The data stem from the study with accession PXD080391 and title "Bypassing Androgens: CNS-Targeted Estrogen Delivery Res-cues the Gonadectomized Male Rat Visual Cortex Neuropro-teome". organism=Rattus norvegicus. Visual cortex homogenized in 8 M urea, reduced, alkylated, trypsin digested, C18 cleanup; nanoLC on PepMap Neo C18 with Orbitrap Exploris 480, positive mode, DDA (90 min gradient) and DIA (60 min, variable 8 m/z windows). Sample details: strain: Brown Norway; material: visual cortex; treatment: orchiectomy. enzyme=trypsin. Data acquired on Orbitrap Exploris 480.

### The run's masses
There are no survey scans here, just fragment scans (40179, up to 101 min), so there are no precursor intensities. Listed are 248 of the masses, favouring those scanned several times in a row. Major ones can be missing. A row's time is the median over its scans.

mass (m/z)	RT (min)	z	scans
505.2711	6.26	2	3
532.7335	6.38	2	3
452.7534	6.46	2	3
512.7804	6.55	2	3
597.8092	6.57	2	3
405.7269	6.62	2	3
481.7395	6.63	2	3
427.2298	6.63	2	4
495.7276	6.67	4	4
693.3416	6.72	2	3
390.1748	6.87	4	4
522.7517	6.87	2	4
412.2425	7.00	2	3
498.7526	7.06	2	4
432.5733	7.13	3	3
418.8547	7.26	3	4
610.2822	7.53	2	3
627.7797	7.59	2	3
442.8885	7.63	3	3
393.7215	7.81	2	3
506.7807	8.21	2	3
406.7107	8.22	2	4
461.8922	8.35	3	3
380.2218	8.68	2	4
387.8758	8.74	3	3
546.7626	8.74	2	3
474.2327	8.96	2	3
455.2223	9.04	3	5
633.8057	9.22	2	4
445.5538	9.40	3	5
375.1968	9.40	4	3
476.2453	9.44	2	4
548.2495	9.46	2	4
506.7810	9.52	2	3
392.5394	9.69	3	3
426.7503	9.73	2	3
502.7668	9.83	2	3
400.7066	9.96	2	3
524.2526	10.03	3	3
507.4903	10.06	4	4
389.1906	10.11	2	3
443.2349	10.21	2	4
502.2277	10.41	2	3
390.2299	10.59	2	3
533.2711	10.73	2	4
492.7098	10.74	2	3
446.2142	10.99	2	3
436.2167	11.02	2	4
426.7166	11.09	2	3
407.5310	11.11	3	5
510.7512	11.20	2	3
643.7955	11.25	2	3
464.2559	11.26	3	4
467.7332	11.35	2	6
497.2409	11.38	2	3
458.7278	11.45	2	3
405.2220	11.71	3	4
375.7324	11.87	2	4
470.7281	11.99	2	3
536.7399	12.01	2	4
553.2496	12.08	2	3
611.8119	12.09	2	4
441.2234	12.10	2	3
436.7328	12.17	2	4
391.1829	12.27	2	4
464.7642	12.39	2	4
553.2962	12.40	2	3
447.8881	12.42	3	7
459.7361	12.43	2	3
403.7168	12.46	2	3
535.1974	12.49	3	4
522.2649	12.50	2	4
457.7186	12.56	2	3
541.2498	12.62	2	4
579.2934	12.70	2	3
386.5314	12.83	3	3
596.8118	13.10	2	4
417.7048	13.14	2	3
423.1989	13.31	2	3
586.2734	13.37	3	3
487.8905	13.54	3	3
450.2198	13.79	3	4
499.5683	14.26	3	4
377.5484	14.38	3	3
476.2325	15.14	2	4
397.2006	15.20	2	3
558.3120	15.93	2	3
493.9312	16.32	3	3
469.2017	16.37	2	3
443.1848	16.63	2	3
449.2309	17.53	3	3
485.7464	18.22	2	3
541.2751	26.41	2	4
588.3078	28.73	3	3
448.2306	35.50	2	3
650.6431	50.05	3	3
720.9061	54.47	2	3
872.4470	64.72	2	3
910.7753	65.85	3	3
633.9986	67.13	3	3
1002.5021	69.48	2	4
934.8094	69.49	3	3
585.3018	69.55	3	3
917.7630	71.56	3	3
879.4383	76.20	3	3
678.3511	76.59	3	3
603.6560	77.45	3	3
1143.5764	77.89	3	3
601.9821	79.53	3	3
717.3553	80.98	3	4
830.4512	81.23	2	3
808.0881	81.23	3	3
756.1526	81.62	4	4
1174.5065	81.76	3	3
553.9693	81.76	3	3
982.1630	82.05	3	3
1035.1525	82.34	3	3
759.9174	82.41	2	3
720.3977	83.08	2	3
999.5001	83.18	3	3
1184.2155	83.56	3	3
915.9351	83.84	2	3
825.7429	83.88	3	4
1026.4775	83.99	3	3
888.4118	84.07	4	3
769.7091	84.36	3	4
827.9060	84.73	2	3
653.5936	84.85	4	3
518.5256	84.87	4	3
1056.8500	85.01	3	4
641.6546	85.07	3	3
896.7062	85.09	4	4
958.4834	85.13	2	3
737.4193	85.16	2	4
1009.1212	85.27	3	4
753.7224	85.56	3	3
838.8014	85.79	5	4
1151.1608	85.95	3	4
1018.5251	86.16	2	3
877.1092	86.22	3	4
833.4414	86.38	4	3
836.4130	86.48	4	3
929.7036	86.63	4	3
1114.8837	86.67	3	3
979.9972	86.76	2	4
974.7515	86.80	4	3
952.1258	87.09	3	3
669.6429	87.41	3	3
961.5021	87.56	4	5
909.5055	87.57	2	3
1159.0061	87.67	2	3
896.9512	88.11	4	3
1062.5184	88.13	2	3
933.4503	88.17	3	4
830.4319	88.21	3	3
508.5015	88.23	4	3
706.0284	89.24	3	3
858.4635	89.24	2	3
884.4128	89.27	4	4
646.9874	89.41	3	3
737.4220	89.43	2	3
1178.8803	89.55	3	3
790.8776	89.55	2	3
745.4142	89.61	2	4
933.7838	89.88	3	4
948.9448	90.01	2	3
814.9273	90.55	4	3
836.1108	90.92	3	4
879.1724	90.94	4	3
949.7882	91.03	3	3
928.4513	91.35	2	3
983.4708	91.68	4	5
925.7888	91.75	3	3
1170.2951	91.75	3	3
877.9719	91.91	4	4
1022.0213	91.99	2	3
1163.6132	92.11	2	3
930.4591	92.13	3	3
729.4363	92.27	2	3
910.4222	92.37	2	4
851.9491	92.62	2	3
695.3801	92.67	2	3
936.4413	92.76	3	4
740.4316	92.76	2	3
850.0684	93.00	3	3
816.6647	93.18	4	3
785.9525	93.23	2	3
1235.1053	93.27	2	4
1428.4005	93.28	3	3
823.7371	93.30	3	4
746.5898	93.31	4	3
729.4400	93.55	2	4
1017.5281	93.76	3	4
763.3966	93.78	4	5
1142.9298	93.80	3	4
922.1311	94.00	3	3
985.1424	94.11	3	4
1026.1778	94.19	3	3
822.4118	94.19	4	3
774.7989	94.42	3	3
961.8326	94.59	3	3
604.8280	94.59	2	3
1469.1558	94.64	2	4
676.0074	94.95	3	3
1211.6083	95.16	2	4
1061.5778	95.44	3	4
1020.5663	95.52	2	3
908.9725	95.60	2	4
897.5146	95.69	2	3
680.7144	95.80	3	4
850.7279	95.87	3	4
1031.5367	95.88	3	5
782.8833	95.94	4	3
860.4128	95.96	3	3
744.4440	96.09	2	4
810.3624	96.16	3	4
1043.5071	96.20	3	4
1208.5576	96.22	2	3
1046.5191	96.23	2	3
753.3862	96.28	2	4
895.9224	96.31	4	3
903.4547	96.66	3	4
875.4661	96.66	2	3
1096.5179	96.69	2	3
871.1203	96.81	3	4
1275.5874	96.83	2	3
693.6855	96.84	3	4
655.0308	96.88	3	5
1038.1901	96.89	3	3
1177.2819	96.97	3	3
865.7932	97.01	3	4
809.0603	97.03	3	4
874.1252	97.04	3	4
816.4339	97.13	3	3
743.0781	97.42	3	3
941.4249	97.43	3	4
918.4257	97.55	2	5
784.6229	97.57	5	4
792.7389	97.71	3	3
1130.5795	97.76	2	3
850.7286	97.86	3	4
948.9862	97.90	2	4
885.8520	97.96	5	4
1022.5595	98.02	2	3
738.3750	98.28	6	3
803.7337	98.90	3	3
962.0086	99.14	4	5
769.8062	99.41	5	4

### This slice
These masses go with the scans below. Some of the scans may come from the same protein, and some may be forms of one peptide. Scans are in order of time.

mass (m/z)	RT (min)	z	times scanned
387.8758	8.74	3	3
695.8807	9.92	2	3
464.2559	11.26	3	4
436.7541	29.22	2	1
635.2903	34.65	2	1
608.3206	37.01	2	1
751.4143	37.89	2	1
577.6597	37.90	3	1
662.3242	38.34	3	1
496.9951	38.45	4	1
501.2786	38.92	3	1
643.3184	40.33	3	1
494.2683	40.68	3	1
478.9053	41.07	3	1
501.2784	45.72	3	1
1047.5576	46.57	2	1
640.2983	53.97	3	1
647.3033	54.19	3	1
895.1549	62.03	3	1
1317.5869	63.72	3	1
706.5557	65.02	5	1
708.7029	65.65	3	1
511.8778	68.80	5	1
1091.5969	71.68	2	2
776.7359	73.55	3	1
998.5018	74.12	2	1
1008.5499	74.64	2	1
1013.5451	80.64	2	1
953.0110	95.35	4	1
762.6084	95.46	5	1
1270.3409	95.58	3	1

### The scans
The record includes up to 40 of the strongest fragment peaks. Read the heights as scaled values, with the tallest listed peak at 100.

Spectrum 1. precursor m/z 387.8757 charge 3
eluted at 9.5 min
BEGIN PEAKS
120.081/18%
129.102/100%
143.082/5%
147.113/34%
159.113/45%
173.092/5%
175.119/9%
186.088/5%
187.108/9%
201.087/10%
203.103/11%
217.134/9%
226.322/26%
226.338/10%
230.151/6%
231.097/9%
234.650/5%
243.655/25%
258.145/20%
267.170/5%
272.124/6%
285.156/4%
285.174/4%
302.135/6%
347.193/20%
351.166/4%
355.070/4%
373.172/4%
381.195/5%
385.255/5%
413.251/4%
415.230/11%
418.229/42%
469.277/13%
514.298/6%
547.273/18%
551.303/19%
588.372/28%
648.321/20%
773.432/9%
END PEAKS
Marked peaks: 129.102 (y1-18) | 418.229 (y4) | 147.113 (y1) | 347.193 (y3) | 648.321 (y6) | 258.145 (y2-18) | 547.273 (y5) | 415.230 (b4) | 302.135 (TEA internal) | 230.151 (b2) | 514.298 (b5) | 272.124 (EAA internal) | 285.156 (QGV internal) | 373.172 (TEAA internal) | 413.251 (KQGV internal)
Match: TKQGVTEAAEK (99%)

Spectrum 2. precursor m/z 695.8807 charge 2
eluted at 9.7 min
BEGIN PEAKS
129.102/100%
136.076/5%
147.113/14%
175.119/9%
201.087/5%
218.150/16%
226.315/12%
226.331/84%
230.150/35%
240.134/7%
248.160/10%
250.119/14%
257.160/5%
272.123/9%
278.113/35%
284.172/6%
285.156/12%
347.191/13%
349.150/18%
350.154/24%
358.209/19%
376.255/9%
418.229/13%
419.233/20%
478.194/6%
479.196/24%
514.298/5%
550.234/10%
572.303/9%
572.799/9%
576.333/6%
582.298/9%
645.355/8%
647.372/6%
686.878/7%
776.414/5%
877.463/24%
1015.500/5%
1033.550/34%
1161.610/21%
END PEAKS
Relative to scan 1, this peptide measures about 229.14 Da heavier. Recurring here: scan 1's b2, b5 and y1. Shifted by that mass: scan 1's y3 to 576.333 (y5 here), y4 to 647.372 (y6 here), y5 to 776.414 (y7 here), y6 to 877.463 (y8 here).
Marked peaks: 129.102 (y1-18) | 230.150 (b2) | 1033.550 (y10) | 877.463 (y8) | 1161.610 (y11) | 358.209 (b3) | 147.113 (y1) | 285.156 (QGV internal) | 248.160 (y2) | 572.799 (y11-17^2+) | 572.303 (b11^2+) | 272.123 (EAA internal) | 376.255 (y3) | 645.355 (y12^2+) | 686.878 (parent-18^2+) | 647.372 (y6) | 576.333 (y5) | 1015.500 (b10) | 514.298 (b5) | 776.414 (y7)
Match: TKQGVTEAAEKTK (99%)

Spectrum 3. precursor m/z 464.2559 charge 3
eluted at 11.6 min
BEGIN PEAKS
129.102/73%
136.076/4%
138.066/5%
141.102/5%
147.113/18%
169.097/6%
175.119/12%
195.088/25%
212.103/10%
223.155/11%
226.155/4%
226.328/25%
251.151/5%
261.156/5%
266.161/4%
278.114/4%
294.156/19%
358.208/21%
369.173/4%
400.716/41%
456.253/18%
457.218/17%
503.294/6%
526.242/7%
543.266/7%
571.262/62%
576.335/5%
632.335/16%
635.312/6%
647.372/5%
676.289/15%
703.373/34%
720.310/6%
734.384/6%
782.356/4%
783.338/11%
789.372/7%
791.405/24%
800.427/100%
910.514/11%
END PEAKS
The same neutral mass as scan 2, in a different charge state, but 2 min later. Shared peaks include that scan's b3, y1, y5 and y6.
Marked peaks: 129.102 (y1-18) | 358.208 (b3) | 147.113 (y1) | 647.372 (y6) | 576.335 (y5)
Match: TKQGVTEAAEKTK (90%)
Looks chimeric with: HGVYNPNK/2 at m/z 464.74, with 195.088 (b2) | 261.156 (y2) | 294.156 (b3) | 457.218 (b4) | 571.262 (b5) | 635.312 (y5) | 734.384 (y6) | 782.356 (b7) | 791.405 (y7)

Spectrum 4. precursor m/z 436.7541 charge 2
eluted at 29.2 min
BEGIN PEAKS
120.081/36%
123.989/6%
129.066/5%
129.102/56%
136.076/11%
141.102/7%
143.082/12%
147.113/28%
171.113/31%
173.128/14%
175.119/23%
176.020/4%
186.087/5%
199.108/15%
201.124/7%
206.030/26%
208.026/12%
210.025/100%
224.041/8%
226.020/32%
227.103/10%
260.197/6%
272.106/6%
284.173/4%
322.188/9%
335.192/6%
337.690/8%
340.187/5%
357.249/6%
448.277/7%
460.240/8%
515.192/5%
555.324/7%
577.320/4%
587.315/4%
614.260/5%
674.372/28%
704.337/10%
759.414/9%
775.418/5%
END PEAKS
Marked peaks: 129.102 (y1-18) | 120.081 (imm. F) | 171.113 (b2) | 147.113 (y1) | 759.414 (y7) | 555.324 (y5) | 284.173 (y2)
Match: LGFAVTHK (99%)

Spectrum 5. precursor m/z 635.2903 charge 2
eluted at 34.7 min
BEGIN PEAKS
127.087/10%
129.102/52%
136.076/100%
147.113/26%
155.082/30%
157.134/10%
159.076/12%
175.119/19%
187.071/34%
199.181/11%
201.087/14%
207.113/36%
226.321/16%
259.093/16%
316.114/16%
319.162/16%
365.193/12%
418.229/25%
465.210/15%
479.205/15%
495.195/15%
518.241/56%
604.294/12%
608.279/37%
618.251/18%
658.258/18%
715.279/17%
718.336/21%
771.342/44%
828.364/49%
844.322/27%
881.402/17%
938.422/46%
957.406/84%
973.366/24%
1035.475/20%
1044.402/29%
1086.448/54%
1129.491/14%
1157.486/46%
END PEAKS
Marked peaks: 136.076 (imm. Y) | 518.241 (y10^2+) | 129.102 (y1-18) | 938.422 (y9) | 207.113 (a2) | 147.113 (y1) | 418.229 (y4) | 718.336 (y7) | 1035.475 (y10) | 618.251 (PGYNAD internal) | 881.402 (y8) | 319.162 (y3) | 604.294 (y6)
Match: YAPGYNADVGDK (99%)

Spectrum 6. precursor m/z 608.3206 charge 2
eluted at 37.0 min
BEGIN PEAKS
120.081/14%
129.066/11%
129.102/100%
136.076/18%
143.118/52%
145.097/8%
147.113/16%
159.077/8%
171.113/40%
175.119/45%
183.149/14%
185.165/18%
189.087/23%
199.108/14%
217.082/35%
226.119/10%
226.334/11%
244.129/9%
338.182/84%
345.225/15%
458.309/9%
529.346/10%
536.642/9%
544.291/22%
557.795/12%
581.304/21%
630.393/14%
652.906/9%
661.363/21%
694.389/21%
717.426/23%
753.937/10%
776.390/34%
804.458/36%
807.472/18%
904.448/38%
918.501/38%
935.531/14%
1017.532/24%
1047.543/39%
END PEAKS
Marked peaks: 175.119 (y1) | 171.113 (a2) | 904.448 (y8) | 776.390 (y7) | 1017.532 (y9) | 661.363 (y6) | 199.108 (b2) | 557.795 (y10^2+)
Match: TPLQDSGITQR (99%)

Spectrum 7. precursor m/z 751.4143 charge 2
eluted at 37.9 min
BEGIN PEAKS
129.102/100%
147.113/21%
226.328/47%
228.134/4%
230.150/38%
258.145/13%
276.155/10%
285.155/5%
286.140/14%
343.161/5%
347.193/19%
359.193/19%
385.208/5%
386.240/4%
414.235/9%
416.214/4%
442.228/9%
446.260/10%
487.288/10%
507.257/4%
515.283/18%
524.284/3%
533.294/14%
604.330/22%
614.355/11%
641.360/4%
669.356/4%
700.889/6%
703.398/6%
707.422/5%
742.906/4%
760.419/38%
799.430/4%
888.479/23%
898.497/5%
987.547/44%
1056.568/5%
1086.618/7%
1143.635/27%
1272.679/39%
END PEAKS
Marked peaks: 129.102 (y1-18) | 987.547 (y10) | 1272.679 (y13) | 760.419 (y8) | 230.150 (b2) | 1143.635 (y12) | 888.479 (y9) | 604.330 (y6) | 147.113 (y1) | 347.193 (y3) | 359.193 (b3) | 515.283 (b5) | 533.294 (y5) | 286.140 (EGV internal) | 258.145 (y2-18) | 614.355 (b6) | 446.260 (y4) | 276.155 (y2) | 487.288 (a5) | 414.235 (KEGV internal) | 1086.618 (y11) | 700.889 (y14^2+) | 703.398 (y7) | 898.497 (b9) | 285.155 (VQG internal) | 385.208 (EGVV internal) | 1056.568 (b11) | 416.214 (b4) | 742.906 (parent-17^2+) | 669.356 (b14-18^2+) | 799.430 (b8) | 228.134 (VQ internal)
Match: TKEGVVQGVASVAEK (99%)

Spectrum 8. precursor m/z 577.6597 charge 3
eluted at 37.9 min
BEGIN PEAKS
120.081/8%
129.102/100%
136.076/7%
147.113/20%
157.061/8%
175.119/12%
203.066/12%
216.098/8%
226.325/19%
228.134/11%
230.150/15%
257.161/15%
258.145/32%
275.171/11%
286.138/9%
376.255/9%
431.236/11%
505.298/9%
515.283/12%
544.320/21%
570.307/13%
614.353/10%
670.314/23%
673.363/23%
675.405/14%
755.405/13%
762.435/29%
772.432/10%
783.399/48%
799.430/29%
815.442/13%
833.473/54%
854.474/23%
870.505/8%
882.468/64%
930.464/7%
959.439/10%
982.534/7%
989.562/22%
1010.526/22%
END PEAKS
Against scan 7, this peptide measures about 229.14 Da heavier. The peaks in common include scan 7's b2, b5, b6, b8 and y1. Shifted by that mass: scan 7's y2 to 505.298 (y4 here), y4 to 675.405 (y6 here), y5 to 762.435 (y7 here), y6 to 833.473 (y8 here), y8 to 989.562 (y10 here).
Marked peaks: 129.102 (y1-18) | 833.473 (y8) | 258.145 (b5^2+) | 762.435 (y7) | 799.430 (b8) | 989.562 (y10) | 147.113 (y1) | 230.150 (b2) | 675.405 (y6) | 515.283 (b5) | 228.134 (GVA internal) | 614.353 (b6) | 286.138 (EGV internal) | 376.255 (y3) | 505.298 (y4)
Match: TKEGVVQGVASVAEKTK (99%)
Looks chimeric with: SDSQLKNADVELQQR/3 at m/z 577.63, with 175.119 (y1) | 203.066 (b2) | 431.236 (y3) | 544.320 (y4) | 673.363 (y5) | 772.432 (y6) | 959.439 (b9)

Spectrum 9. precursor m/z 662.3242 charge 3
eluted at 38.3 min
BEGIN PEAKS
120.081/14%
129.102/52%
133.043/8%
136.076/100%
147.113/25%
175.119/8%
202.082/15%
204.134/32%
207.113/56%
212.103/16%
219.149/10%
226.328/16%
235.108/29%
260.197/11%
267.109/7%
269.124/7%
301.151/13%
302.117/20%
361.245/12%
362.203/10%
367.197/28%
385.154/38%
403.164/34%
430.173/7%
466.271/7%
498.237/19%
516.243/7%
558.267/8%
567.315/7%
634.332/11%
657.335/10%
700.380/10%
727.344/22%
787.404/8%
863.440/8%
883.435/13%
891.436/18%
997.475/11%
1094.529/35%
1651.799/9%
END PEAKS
Marked peaks: 136.076 (imm. Y) | 207.113 (a2) | 129.102 (y1-18) | 1094.529 (y10) | 204.134 (y2) | 235.108 (b2) | 367.197 (y3) | 147.113 (y1) | 727.344 (y6) | 891.436 (b7) | 212.103 (PN internal) | 883.435 (y8) | 997.475 (y9) | 1651.799 (y14) | 558.267 (KEHY internal) | 863.440 (a7) | 133.043 (imm. C(cam)) | 267.109 (EH internal) | 567.315 (y5) | 466.271 (y4) | 430.173 (EHY internal) | 269.124 (PNG internal)
Match: AYVKEHYPNGVC[Carbamidomethyl]TVYGK (99%)

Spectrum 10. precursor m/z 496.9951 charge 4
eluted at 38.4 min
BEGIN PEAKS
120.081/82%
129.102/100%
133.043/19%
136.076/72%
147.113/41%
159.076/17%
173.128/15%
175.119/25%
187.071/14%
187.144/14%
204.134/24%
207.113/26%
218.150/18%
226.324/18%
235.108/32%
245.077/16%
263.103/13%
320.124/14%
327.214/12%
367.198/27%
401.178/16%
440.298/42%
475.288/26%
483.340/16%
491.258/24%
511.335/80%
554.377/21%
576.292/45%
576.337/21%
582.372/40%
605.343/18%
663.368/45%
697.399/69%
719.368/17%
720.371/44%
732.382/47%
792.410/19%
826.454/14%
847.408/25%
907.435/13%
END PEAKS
Same neutral mass as scan 9, at another charge and at about the same time. Shared peaks include scan 9's b2, y1, y2 and y3.
Marked peaks: 129.102 (y1-18) | 136.076 (imm. Y) | 147.113 (y1) | 235.108 (b2) | 367.198 (y3) | 207.113 (a2) | 204.134 (y2) | 133.043 (imm. C(cam))
Match: AYVKEHYPNGVC[Carbamidomethyl]TVYGK (90%)

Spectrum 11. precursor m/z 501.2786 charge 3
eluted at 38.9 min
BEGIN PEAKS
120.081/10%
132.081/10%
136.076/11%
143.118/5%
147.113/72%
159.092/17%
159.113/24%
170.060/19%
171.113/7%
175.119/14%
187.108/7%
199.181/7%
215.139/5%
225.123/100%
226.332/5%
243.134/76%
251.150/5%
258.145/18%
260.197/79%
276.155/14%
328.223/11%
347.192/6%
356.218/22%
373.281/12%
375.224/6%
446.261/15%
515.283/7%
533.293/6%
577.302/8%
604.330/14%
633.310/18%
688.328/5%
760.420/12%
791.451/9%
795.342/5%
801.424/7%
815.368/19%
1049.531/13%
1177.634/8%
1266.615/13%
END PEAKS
The same neutral mass as scan 7, at another charge. The peaks in common include that scan's b5, y1, y2, y3, y4, y5, y6 and y8.
Marked peaks: 147.113 (y1) | 258.145 (b5^2+) | 446.261 (y4) | 604.330 (y6) | 276.155 (y2) | 760.420 (y8) | 515.283 (b5) | 347.192 (y3) | 533.293 (y5)
Match: TKEGVVQGVASVAEK (99%)

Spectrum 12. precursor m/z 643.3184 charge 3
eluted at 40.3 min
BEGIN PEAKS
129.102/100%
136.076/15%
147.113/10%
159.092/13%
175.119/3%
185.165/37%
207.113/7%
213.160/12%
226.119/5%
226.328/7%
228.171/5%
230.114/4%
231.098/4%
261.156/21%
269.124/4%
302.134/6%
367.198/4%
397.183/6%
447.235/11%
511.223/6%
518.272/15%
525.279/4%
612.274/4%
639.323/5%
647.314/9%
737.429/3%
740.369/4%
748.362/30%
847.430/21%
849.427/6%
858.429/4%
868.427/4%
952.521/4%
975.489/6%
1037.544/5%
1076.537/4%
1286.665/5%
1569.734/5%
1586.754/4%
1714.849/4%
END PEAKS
Marked peaks: 129.102 (y1-18) | 847.430 (y15^2+) | 136.076 (imm. Y) | 147.113 (y1) | 207.113 (a2) | 367.198 (y3)
Match: AYVKEHYPNGVCTVYGK (45%); another sequence or form (55%)

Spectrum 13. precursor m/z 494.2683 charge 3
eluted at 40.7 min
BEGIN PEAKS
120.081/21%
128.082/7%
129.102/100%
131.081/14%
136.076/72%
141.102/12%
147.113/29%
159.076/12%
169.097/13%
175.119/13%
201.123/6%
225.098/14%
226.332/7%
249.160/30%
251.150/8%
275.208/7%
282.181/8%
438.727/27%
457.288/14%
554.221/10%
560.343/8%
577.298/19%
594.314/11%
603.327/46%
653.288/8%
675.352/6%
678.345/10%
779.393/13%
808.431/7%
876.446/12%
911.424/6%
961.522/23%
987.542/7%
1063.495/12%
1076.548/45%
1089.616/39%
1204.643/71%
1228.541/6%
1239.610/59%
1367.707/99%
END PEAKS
Marked peaks: 129.102 (y1-18) | 1367.707 (y11) | 136.076 (imm. Y) | 1204.643 (y10) | 1089.616 (y9) | 249.160 (a2) | 147.113 (y1) | 120.081 (imm. F) | 457.288 (y4) | 594.314 (y10-17^2+) | 675.352 (y11-18^2+) | 911.424 (b7)
Match: IYDSFRELPGRK (99%)

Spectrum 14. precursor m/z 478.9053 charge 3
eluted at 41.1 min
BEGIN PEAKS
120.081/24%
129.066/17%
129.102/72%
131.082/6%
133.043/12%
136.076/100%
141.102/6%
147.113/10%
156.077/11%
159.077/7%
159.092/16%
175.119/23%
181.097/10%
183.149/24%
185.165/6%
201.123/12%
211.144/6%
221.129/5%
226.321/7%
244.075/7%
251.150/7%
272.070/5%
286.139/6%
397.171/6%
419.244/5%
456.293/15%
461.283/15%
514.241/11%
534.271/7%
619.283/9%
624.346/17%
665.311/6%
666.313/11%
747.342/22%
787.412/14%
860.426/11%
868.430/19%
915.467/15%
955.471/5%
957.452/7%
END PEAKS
Marked peaks: 136.076 (imm. Y) | 129.102 (y1-18) | 624.346 (y5) | 915.467 (y8) | 461.283 (y4) | 787.412 (y6) | 147.113 (y1) | 286.139 (DLG internal)
Match: YQDLGAYYSARK (90%)

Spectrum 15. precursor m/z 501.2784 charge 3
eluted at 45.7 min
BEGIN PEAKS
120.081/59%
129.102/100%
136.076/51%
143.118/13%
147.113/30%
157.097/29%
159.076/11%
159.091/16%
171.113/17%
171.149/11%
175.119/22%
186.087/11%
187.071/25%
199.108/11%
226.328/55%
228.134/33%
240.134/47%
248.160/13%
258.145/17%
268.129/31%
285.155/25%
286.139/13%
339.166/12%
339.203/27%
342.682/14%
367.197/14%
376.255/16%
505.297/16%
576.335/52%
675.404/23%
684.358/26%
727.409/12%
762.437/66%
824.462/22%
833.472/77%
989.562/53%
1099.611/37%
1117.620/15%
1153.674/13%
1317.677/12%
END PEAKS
Relative to scan 8, this peptide measures about 229.14 Da lighter. Shared peaks include scan 8's y1, y3, y4, y6, y7, y8 and y10. Shifted by that mass: that scan's b5 to 286.139 (b3 here).
Marked peaks: 129.102 (y1-18) | 833.472 (y8) | 762.437 (y7) | 989.562 (y10) | 576.335 (y5) | 1099.611 (y11-18) | 228.134 (VQ internal) | 268.129 (b3-18) | 147.113 (y1) | 157.097 (GV internal) | 187.071 (b2) | 285.155 (VQG internal) | 675.404 (y6) | 258.145 (a3) | 171.113 (VA internal) | 376.255 (y3) | 505.297 (y4) | 1117.620 (y11) | 367.197 (b4-18) | 143.118 (VA-28 internal) | 286.139 (b3) | 248.160 (y2) | 186.087 (QG internal) | 159.076 (a2)
Match: EGVVQGVASVAEKTK (99%)

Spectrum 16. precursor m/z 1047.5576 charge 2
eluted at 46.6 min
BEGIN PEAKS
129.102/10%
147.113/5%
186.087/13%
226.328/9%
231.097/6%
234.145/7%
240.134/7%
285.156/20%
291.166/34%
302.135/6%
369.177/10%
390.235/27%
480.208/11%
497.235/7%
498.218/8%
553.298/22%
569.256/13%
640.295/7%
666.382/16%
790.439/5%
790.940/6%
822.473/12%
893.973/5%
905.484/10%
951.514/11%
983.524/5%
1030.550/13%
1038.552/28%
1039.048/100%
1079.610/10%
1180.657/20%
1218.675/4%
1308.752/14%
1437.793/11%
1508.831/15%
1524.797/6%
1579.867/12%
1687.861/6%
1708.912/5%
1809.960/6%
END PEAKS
Marked peaks: 1039.048 (parent-17^2+) | 291.166 (y3) | 1038.552 (parent-18^2+) | 390.235 (y4) | 553.298 (y5) | 1180.657 (y11) | 285.156 (b3) | 666.382 (y6) | 1508.831 (y14) | 1308.752 (y12) | 569.256 (b6-17) | 186.087 (b2) | 1579.867 (y15) | 822.473 (y8) | 1437.793 (y13) | 951.514 (y9) | 129.102 (y1-18) | 1079.610 (y10) | 369.177 (b4-17) | 905.484 (y17^2+) | 498.218 (b5-17) | 640.295 (b7-17) | 234.145 (y2) | 497.235 (b5-18) | 302.135 (TEA internal) | 1809.960 (y17) | 1524.797 (b15-17) | 790.940 (y15^2+ M+1) | 231.097 (TE internal) | 1687.861 (b16-17) | 1708.912 (y16) | 983.524 (y19^2+) | 147.113 (y1) | 790.439 (y15^2+) | 893.973 (b17-17^2+)
Match: QGVTEAAEKTKEGVLYVGSK (99%)

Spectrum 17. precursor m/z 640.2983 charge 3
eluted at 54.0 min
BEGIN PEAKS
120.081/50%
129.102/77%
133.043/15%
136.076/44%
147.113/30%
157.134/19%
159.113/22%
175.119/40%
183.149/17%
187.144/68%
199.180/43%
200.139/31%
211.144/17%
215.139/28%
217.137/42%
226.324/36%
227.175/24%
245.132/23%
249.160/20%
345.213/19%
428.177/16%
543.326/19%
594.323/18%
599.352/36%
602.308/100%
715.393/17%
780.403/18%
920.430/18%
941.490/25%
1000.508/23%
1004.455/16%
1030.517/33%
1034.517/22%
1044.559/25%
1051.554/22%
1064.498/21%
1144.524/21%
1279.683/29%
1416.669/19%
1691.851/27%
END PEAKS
Marked peaks: 602.308 (y5) | 175.119 (y1) | 941.490 (y8) | 715.393 (y6) | 133.043 (a1)
Match: C[Carbamidomethyl]TEEGKWSPELPVC[Carbamidomethyl]AR (90%)

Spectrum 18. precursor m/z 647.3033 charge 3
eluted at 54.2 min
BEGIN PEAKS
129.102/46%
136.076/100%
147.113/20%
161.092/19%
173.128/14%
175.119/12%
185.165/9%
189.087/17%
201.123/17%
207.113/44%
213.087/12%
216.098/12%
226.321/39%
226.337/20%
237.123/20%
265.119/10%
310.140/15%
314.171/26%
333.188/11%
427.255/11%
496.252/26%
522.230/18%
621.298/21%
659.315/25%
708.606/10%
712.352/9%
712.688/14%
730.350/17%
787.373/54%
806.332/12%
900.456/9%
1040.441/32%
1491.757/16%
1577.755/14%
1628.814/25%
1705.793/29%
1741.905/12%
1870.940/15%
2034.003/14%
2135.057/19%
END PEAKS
Marked peaks: 136.076 (imm. Y) | 787.373 (y7) | 207.113 (a2) | 1040.441 (b8) | 1705.793 (y14) | 496.252 (y4) | 659.315 (y5) | 730.350 (y6) | 175.119 (y1) | 333.188 (y3) | 900.456 (y8)
Match: AYQDRYQDLGAYYSAR (99%)

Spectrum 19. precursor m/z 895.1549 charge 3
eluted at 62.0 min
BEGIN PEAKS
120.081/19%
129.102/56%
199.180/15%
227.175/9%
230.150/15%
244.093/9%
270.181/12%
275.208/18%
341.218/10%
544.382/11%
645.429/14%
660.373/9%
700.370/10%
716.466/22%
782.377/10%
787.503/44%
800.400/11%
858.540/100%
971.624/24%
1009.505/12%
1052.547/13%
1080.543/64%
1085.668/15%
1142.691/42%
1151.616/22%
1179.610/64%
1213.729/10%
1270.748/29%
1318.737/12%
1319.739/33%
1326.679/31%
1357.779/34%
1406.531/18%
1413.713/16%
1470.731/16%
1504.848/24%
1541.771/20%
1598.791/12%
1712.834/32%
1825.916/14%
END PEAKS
Marked peaks: 858.540 (y9) | 1179.610 (b12) | 1080.543 (b11) | 129.102 (y1-18) | 787.503 (y8) | 1142.691 (y12) | 1357.779 (y15) | 1712.834 (b18) | 1326.679 (b13) | 1270.748 (y14) | 971.624 (y10) | 1504.848 (y16) | 1151.616 (a12) | 716.466 (y7) | 1541.771 (b16) | 120.081 (imm. F) | 275.208 (y2) | 1413.713 (b14) | 1470.731 (b15) | 1085.668 (y11) | 230.150 (b2) | 1825.916 (b19) | 645.429 (y6) | 1052.547 (a11) | 1598.791 (b17) | 270.181 (GLV internal) | 1009.505 (b10) | 544.382 (y5) | 1213.729 (y13) | 782.377 (b7)
Match: TKEQASHLGGAVFSGAGNIAAATGLVKK (99%)

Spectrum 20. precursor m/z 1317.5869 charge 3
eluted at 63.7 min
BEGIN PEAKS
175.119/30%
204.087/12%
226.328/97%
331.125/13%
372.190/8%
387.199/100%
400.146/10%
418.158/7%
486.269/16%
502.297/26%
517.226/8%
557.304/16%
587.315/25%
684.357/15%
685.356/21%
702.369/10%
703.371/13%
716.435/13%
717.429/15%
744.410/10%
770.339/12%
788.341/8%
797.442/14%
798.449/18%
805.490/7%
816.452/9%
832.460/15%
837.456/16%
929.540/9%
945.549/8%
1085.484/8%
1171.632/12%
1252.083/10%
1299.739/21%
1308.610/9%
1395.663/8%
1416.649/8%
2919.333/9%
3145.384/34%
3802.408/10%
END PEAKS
Marked peaks: 387.199 (y3) | 3145.384 (y29) | 175.119 (y1) | 587.315 (y5) | 837.456 (y7) | 486.269 (y4) | 331.125 (SEN internal) | 2919.333 (y27) | 1395.663 (y12) | 1085.484 (y20-18^2+) | 517.226 (b5) | 1416.649 (y26^2+) | 788.341 (b8-18) | 418.158 (SENS internal)
Match: VSENSSTTPESGC[Carbamidomethyl]LNSLSSDDTSSLNNSQDHLTVPDR (90%)

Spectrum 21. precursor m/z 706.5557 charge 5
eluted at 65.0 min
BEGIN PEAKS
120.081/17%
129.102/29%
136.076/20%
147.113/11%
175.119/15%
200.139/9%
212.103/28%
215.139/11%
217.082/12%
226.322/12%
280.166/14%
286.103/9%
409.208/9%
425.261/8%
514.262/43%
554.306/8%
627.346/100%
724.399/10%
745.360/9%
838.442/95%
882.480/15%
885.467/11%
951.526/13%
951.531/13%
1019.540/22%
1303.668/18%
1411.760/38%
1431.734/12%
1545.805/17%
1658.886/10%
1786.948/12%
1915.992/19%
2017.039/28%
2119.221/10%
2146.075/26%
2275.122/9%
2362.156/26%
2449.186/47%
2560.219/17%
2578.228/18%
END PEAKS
Marked peaks: 627.346 (b5) | 838.442 (b7) | 2449.186 (y20) | 514.262 (b4) | 2017.039 (y16) | 212.103 (PN internal) | 2362.156 (y19) | 2146.075 (y17) | 1019.540 (y8) | 1915.992 (y15) | 1303.668 (y10) | 2578.228 (y21) | 1545.805 (y12) | 2560.219 (y21-18) | 120.081 (imm. F) | 882.480 (y7) | 175.119 (y1) | 951.526 (b8) | 1786.948 (y14) | 217.082 (ES internal) | 885.467 (y14-17^2+) | 215.139 (TL internal) | 1658.886 (y13) | 724.399 (b6) | 2275.122 (y18) | 554.306 (y4) | 425.261 (y3)
Match: IREDLPNLESSEETEQINKHFHNTLEHLR (99%)

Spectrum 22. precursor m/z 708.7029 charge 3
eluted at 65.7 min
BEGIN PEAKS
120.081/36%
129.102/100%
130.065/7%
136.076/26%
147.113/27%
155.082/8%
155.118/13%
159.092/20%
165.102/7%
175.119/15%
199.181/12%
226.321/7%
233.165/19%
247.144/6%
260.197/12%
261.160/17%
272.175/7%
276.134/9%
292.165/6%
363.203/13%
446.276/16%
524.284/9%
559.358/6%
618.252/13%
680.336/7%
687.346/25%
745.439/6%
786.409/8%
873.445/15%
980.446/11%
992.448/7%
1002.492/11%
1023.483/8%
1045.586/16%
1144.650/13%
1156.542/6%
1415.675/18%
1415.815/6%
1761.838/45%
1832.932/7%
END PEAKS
Marked peaks: 129.102 (y1-18) | 147.113 (y1) | 136.076 (imm. Y) | 159.092 (imm. W) | 446.276 (y3) | 1045.586 (y8) | 618.252 (PGYNAD internal) | 363.203 (b3) | 1144.650 (y9) | 260.197 (y2) | 980.446 (b9) | 680.336 (b6) | 1832.932 (y16) | 745.439 (y5) | 559.358 (y4) | 292.165 (b2)
Match: KYAPGYNADVGDKWIWLK (99%)

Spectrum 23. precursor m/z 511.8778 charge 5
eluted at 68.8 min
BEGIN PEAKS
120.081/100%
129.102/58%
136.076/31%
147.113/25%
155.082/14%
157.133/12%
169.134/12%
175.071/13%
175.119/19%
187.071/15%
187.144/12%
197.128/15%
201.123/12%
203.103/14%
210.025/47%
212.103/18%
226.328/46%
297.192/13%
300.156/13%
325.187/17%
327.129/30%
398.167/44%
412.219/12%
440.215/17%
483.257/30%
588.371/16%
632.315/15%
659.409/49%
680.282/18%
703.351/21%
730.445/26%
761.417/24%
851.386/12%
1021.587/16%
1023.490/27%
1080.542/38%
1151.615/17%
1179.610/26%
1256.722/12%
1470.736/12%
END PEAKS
Against scan 19, the neutral mass is about 128.09 Da lighter. Recurring here: scan 19's b11, b12 and b15. Moved by the same mass: that scan's y2 to 147.113 (y1 here), y7 to 588.371 (y6 here), y8 to 659.409 (y7 here), y9 to 730.445 (y8 here).
Marked peaks: 120.081 (imm. F) | 129.102 (y1-18) | 659.409 (y7) | 1080.542 (b11) | 1179.610 (b12) | 730.445 (y8) | 147.113 (y1) | 1151.615 (a12) | 588.371 (y6) | 1470.736 (b15)
Match: TKEQASHLGGAVFSGAGNIAAATGLVK (90%)

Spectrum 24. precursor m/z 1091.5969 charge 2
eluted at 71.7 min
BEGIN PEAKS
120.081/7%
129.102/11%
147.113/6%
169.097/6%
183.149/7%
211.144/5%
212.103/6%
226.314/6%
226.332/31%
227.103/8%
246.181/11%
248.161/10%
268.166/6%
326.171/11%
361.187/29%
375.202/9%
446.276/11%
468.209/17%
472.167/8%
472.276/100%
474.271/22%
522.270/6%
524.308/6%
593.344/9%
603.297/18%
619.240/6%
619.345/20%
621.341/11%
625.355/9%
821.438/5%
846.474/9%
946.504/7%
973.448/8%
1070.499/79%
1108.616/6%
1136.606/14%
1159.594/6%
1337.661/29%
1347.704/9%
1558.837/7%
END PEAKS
Marked peaks: 1136.606 (b11) | 129.102 (y1-18) | 248.161 (y2) | 1347.704 (b13) | 625.355 (y5) | 524.308 (y4) | 147.113 (y1) | 1108.616 (a11) | 821.438 (b16-17^2+)
Match: RTPAPSPQTSIPNPITYLTK (90%)
Looks chimeric with: ESGTDFPIPAVPPGTDPETEK/2 at m/z 1092.52, with 603.297 (y5) | 973.448 (y9) | 1070.499 (y10) | 1337.661 (y13)

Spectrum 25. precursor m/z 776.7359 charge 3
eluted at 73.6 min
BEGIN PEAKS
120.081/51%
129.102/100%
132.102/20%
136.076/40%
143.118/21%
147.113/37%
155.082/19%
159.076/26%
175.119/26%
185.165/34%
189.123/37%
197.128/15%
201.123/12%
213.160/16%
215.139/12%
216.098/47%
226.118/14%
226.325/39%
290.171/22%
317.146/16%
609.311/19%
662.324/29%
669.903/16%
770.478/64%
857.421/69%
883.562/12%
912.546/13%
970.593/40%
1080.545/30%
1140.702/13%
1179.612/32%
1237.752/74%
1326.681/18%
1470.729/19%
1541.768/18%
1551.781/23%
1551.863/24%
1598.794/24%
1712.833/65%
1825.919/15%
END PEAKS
Relative to scan 23, this peptide measures about 227.17 Da lighter. Recurring here: that scan's b11, b12 and b15.
Marked peaks: 1712.833 (b18) | 120.081 (imm. F) | 216.098 (SGA internal) | 189.123 (y2) | 1179.612 (b12) | 1080.545 (b11) | 1598.794 (b17) | 290.171 (y3) | 132.102 (y1) | 1470.729 (b15) | 1541.768 (b16) | 1326.681 (b13) | 1825.919 (b19)
Match: TKEQASHLGGAVFSGAGNIAAATGL (90%)

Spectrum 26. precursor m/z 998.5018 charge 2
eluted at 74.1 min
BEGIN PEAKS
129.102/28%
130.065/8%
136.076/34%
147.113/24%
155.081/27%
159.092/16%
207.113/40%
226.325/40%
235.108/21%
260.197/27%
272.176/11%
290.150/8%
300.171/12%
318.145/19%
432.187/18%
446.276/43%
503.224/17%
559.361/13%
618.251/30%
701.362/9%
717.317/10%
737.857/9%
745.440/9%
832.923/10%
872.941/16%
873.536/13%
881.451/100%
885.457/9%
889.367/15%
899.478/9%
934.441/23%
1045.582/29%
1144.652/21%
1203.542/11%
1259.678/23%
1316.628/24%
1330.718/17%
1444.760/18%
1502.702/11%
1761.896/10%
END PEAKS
Compared with scan 22, the neutral mass is about 128.10 Da lighter. Shared peaks include scan 22's y1, y2, y3, y4, y5, y8 and y9. Moved by the same mass: scan 22's b3 to 235.108 (b2 here).
Marked peaks: 881.451 (y15^2+) | 446.276 (y3) | 207.113 (a2) | 136.076 (imm. Y) | 618.251 (PGYNAD internal) | 1045.582 (y8) | 129.102 (y1-18) | 260.197 (y2) | 155.081 (PG internal) | 147.113 (y1) | 1259.678 (y10) | 235.108 (b2) | 1144.652 (y9) | 318.145 (PGY internal) | 1444.760 (y12) | 432.187 (PGYN internal) | 503.224 (PGYNA internal) | 1330.718 (y11) | 159.092 (imm. W) | 872.941 (y15-17^2+) | 559.361 (y4) | 873.536 (y6) | 300.171 (WI internal) | 272.176 (WI-28 internal) | 1761.896 (y15) | 832.923 (y14^2+) | 745.440 (y5)
Match: YAPGYNADVGDKWIWLK (99%)

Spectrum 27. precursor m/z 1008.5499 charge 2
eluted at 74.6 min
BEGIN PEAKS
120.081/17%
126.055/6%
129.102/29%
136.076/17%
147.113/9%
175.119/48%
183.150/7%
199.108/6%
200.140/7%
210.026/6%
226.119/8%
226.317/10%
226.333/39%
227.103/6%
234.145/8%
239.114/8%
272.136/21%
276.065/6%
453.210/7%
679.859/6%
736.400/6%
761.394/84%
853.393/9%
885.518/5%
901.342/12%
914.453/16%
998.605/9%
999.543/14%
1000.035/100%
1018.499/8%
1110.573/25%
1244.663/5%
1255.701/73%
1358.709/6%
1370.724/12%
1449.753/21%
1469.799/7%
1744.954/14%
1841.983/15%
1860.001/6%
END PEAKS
Marked peaks: 1000.035 (parent-17^2+) | 761.394 (b6) | 1255.701 (y10) | 175.119 (y1) | 272.136 (b2) | 120.081 (imm. F) | 1841.983 (b15) | 1744.954 (y14) | 999.543 (parent-18^2+) | 1370.724 (y11) | 998.605 (y8) | 1018.499 (b8) | 1469.799 (y12) | 679.859 (b11^2+) | 1860.001 (y15) | 736.400 (b12^2+) | 1358.709 (b11) | 1244.663 (b10) | 885.518 (y7)
Match: RDFKVDQEIINIIQER (99%)

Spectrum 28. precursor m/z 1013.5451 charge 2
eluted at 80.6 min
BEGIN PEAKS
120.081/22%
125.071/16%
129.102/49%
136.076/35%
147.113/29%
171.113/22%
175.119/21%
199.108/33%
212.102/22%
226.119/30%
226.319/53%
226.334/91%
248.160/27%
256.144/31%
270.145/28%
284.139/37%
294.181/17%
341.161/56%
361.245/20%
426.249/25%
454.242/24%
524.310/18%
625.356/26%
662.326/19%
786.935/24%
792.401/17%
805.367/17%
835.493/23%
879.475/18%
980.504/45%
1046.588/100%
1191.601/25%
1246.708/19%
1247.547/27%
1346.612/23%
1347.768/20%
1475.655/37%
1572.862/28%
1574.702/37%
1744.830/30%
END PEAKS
Relative to scan 24, this peptide measures about 156.10 Da lighter. The peaks in common include scan 24's y1, y2, y4 and y5. Moved by the same mass: scan 24's b11 to 980.504 (b10 here), b13 to 1191.601 (b12 here).
Marked peaks: 1046.588 (y9) | 129.102 (y1-18) | 980.504 (b10) | 136.076 (imm. Y) | 199.108 (b2) | 226.119 (PQ internal) | 147.113 (y1) | 1572.862 (y14) | 270.145 (b3) | 248.160 (y2) | 625.356 (y5) | 1191.601 (b12) | 786.935 (y14^2+) | 835.493 (y7) | 171.113 (a2) | 212.102 (PN internal) | 361.245 (y3) | 1246.708 (y11) | 524.310 (y4)
Match: TPAPSPQTSIPNPITYLTK (99%)

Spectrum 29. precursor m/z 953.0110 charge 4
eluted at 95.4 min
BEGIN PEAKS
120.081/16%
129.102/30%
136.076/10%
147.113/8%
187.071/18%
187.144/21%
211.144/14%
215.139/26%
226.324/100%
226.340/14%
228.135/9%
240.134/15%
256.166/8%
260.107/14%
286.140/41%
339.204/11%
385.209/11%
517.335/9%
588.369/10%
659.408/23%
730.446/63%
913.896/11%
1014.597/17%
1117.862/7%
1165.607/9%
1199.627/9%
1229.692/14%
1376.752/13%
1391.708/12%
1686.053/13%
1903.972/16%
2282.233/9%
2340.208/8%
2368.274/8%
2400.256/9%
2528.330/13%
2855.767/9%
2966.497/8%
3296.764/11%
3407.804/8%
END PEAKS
Relative to scan 23, the neutral mass is about 1253.66 Da heavier. Recurring here: that scan's y1, y6, y7 and y8.
Marked peaks: 730.446 (y8) | 286.140 (b3) | 129.102 (y1-18) | 659.408 (y7) | 187.071 (b2) | 1014.597 (y11) | 120.081 (imm. F) | 1229.692 (y14) | 1376.752 (y15) | 385.209 (b4) | 3296.764 (y35) | 588.369 (y6) | 228.135 (VQ internal) | 517.335 (y5) | 3407.804 (y36-17) | 147.113 (y1) | 2966.497 (b31) | 256.166 (GVV internal)
Match: EGVVQGVASVAEKTKEQASHLGGAVFSGAGNIAAATGLVK (90%)

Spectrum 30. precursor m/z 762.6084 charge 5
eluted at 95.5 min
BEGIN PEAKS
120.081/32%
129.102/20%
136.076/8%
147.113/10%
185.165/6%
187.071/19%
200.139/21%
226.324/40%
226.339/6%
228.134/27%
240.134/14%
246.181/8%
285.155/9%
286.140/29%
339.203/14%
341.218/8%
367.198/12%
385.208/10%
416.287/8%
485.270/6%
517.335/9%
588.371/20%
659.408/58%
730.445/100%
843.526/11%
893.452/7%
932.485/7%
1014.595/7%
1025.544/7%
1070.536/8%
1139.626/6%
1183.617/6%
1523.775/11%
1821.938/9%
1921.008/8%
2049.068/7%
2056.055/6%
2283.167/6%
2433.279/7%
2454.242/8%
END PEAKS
The same neutral mass as scan 29, in a different charge state and at about the same time. Shared peaks include that scan's b3, b4, y1, y5, y6, y7, y8 and y11.
Marked peaks: 730.445 (y8) | 659.408 (y7) | 120.081 (imm. F) | 286.140 (b3) | 228.134 (VQ internal) | 200.139 (VQ-28 internal) | 588.371 (y6) | 129.102 (y1-18) | 187.071 (b2) | 367.198 (b4-18) | 843.526 (y9) | 385.208 (b4) | 147.113 (y1) | 517.335 (y5) | 285.155 (VQG internal) | 246.181 (y2) | 416.287 (y4) | 1014.595 (y11) | 2433.279 (b25) | 932.485 (b29^3+)
Match: EGVVQGVASVAEKTKEQASHLGGAVFSGAGNIAAATGLVK (90%)

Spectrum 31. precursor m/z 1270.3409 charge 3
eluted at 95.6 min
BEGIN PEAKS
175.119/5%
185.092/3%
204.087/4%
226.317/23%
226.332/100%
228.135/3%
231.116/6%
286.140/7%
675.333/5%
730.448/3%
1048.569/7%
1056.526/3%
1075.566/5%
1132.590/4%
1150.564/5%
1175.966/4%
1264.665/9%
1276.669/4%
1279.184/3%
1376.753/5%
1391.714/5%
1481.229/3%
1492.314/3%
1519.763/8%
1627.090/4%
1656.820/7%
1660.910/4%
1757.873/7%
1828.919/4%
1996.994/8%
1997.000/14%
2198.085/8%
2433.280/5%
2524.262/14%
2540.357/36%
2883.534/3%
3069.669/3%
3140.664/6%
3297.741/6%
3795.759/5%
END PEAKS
The same neutral mass as scan 30, at another charge and at about the same time. Recurring here: scan 30's b3, b25 and y8.
Marked peaks: 1264.665 (parent-17^3+) | 286.140 (b3) | 3140.664 (y33) | 2433.280 (b25) | 1376.753 (y15) | 1660.910 (y19) | 730.448 (y8) | 2883.534 (y30) | 3069.669 (y32)
Match: EGVVQGVASVAEKTKEQASHLGGAVFSGAGNIAAATGLVK (60%); another sequence or form (40%)

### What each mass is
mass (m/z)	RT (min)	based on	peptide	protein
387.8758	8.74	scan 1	TKQGVTEAAEK	Sncb (or a close relative)
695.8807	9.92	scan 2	TKQGVTEAAEKTK	Sncb (or a close relative)
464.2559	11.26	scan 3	TKQGVTEAAEKTK	Sncb (or a close relative)
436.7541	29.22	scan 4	LGFAVTHK	Ipcef1
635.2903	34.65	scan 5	YAPGYNADVGDK	Ndufa10
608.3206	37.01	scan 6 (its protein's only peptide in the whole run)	TPLQDSGITQR	Osgep (rests on one peptide)
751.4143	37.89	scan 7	TKEGVVQGVASVAEK	Sncb
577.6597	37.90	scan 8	TKEGVVQGVASVAEKTK	Sncb
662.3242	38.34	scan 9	AYVKEHYPNGVC[Carbamidomethyl]TVYGK	Capza2
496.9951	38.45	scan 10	AYVKEHYPNGVC[Carbamidomethyl]TVYGK	Capza2
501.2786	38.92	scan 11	TKEGVVQGVASVAEK	Sncb
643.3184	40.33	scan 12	AYVKEHYPNGVCTVYGK (only a guess)	Capza2, if the peptide is right
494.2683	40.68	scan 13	IYDSFRELPGRK	Ndufa10
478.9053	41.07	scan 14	YQDLGAYYSARK	Ndufb10
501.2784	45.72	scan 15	EGVVQGVASVAEKTK	Sncb
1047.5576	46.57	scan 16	QGVTEAAEKTKEGVLYVGSK	Sncb
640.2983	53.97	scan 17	C[Carbamidomethyl]TEEGKWSPELPVC[Carbamidomethyl]AR	Apoh
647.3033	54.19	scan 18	AYQDRYQDLGAYYSAR	Ndufb10
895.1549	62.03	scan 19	TKEQASHLGGAVFSGAGNIAAATGLVKK	Sncb
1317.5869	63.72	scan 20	VSENSSTTPESGC[Carbamidomethyl]LNSLSSDDTSSLNNSQDHLTVPDR	Ipcef1
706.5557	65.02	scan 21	IREDLPNLESSEETEQINKHFHNTLEHLR	Vps35
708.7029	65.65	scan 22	KYAPGYNADVGDKWIWLK	Ndufa10
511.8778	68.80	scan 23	TKEQASHLGGAVFSGAGNIAAATGLVK	Sncb
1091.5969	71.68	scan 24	RTPAPSPQTSIPNPITYLTK	Ndufb10
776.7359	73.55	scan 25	TKEQASHLGGAVFSGAGNIAAATGL	Sncb
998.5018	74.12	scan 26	YAPGYNADVGDKWIWLK	Ndufa10
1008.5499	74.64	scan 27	RDFKVDQEIINIIQER	Ndufb10
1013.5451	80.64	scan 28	TPAPSPQTSIPNPITYLTK	Ndufb10
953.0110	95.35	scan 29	EGVVQGVASVAEKTKEQASHLGGAVFSGAGNIAAATGLVK	Sncb
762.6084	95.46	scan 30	EGVVQGVASVAEKTKEQASHLGGAVFSGAGNIAAATGLVK	Sncb
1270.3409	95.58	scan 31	EGVVQGVASVAEKTKEQASHLGGAVFSGAGNIAAATGLVK (uncertain)	Sncb, if the peptide is right

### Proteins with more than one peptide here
- Scans 1, 2, 3, 7, 8, 11, 15, 16, 19, 23, 25, 29 and 30: 10 peptides of Beta-synuclein (Sncb, Q63754). These scans cover residues 22-86 of its 137 residues. 2 of the peptides could also come from a close relative. Scan 31 may belong here too.
- Scans 4 and 20: 2 peptides of Interactor protein for cytohesin exchange factors 1 (Ipcef1, Q80VL0). These scans cover residues 107-114 and 230-266 of its 406 residues.
- Scans 5, 13, 22 and 26: 4 peptides of NADH dehydrogenase [ubiquinone] 1 alpha subcomplex subunit 10, mitochondrial (Ndufa10, Q561S0). These scans cover residues 327-355 of its 355 residues.
- Scans 14, 18, 24, 27 and 28: 5 peptides of NADH dehydrogenase [ubiquinone] 1 beta subcomplex subunit 10 (Ndufb10, A6HCX0). These scans cover residues 16-35, 94-109 and 138-154 of its 176 residues.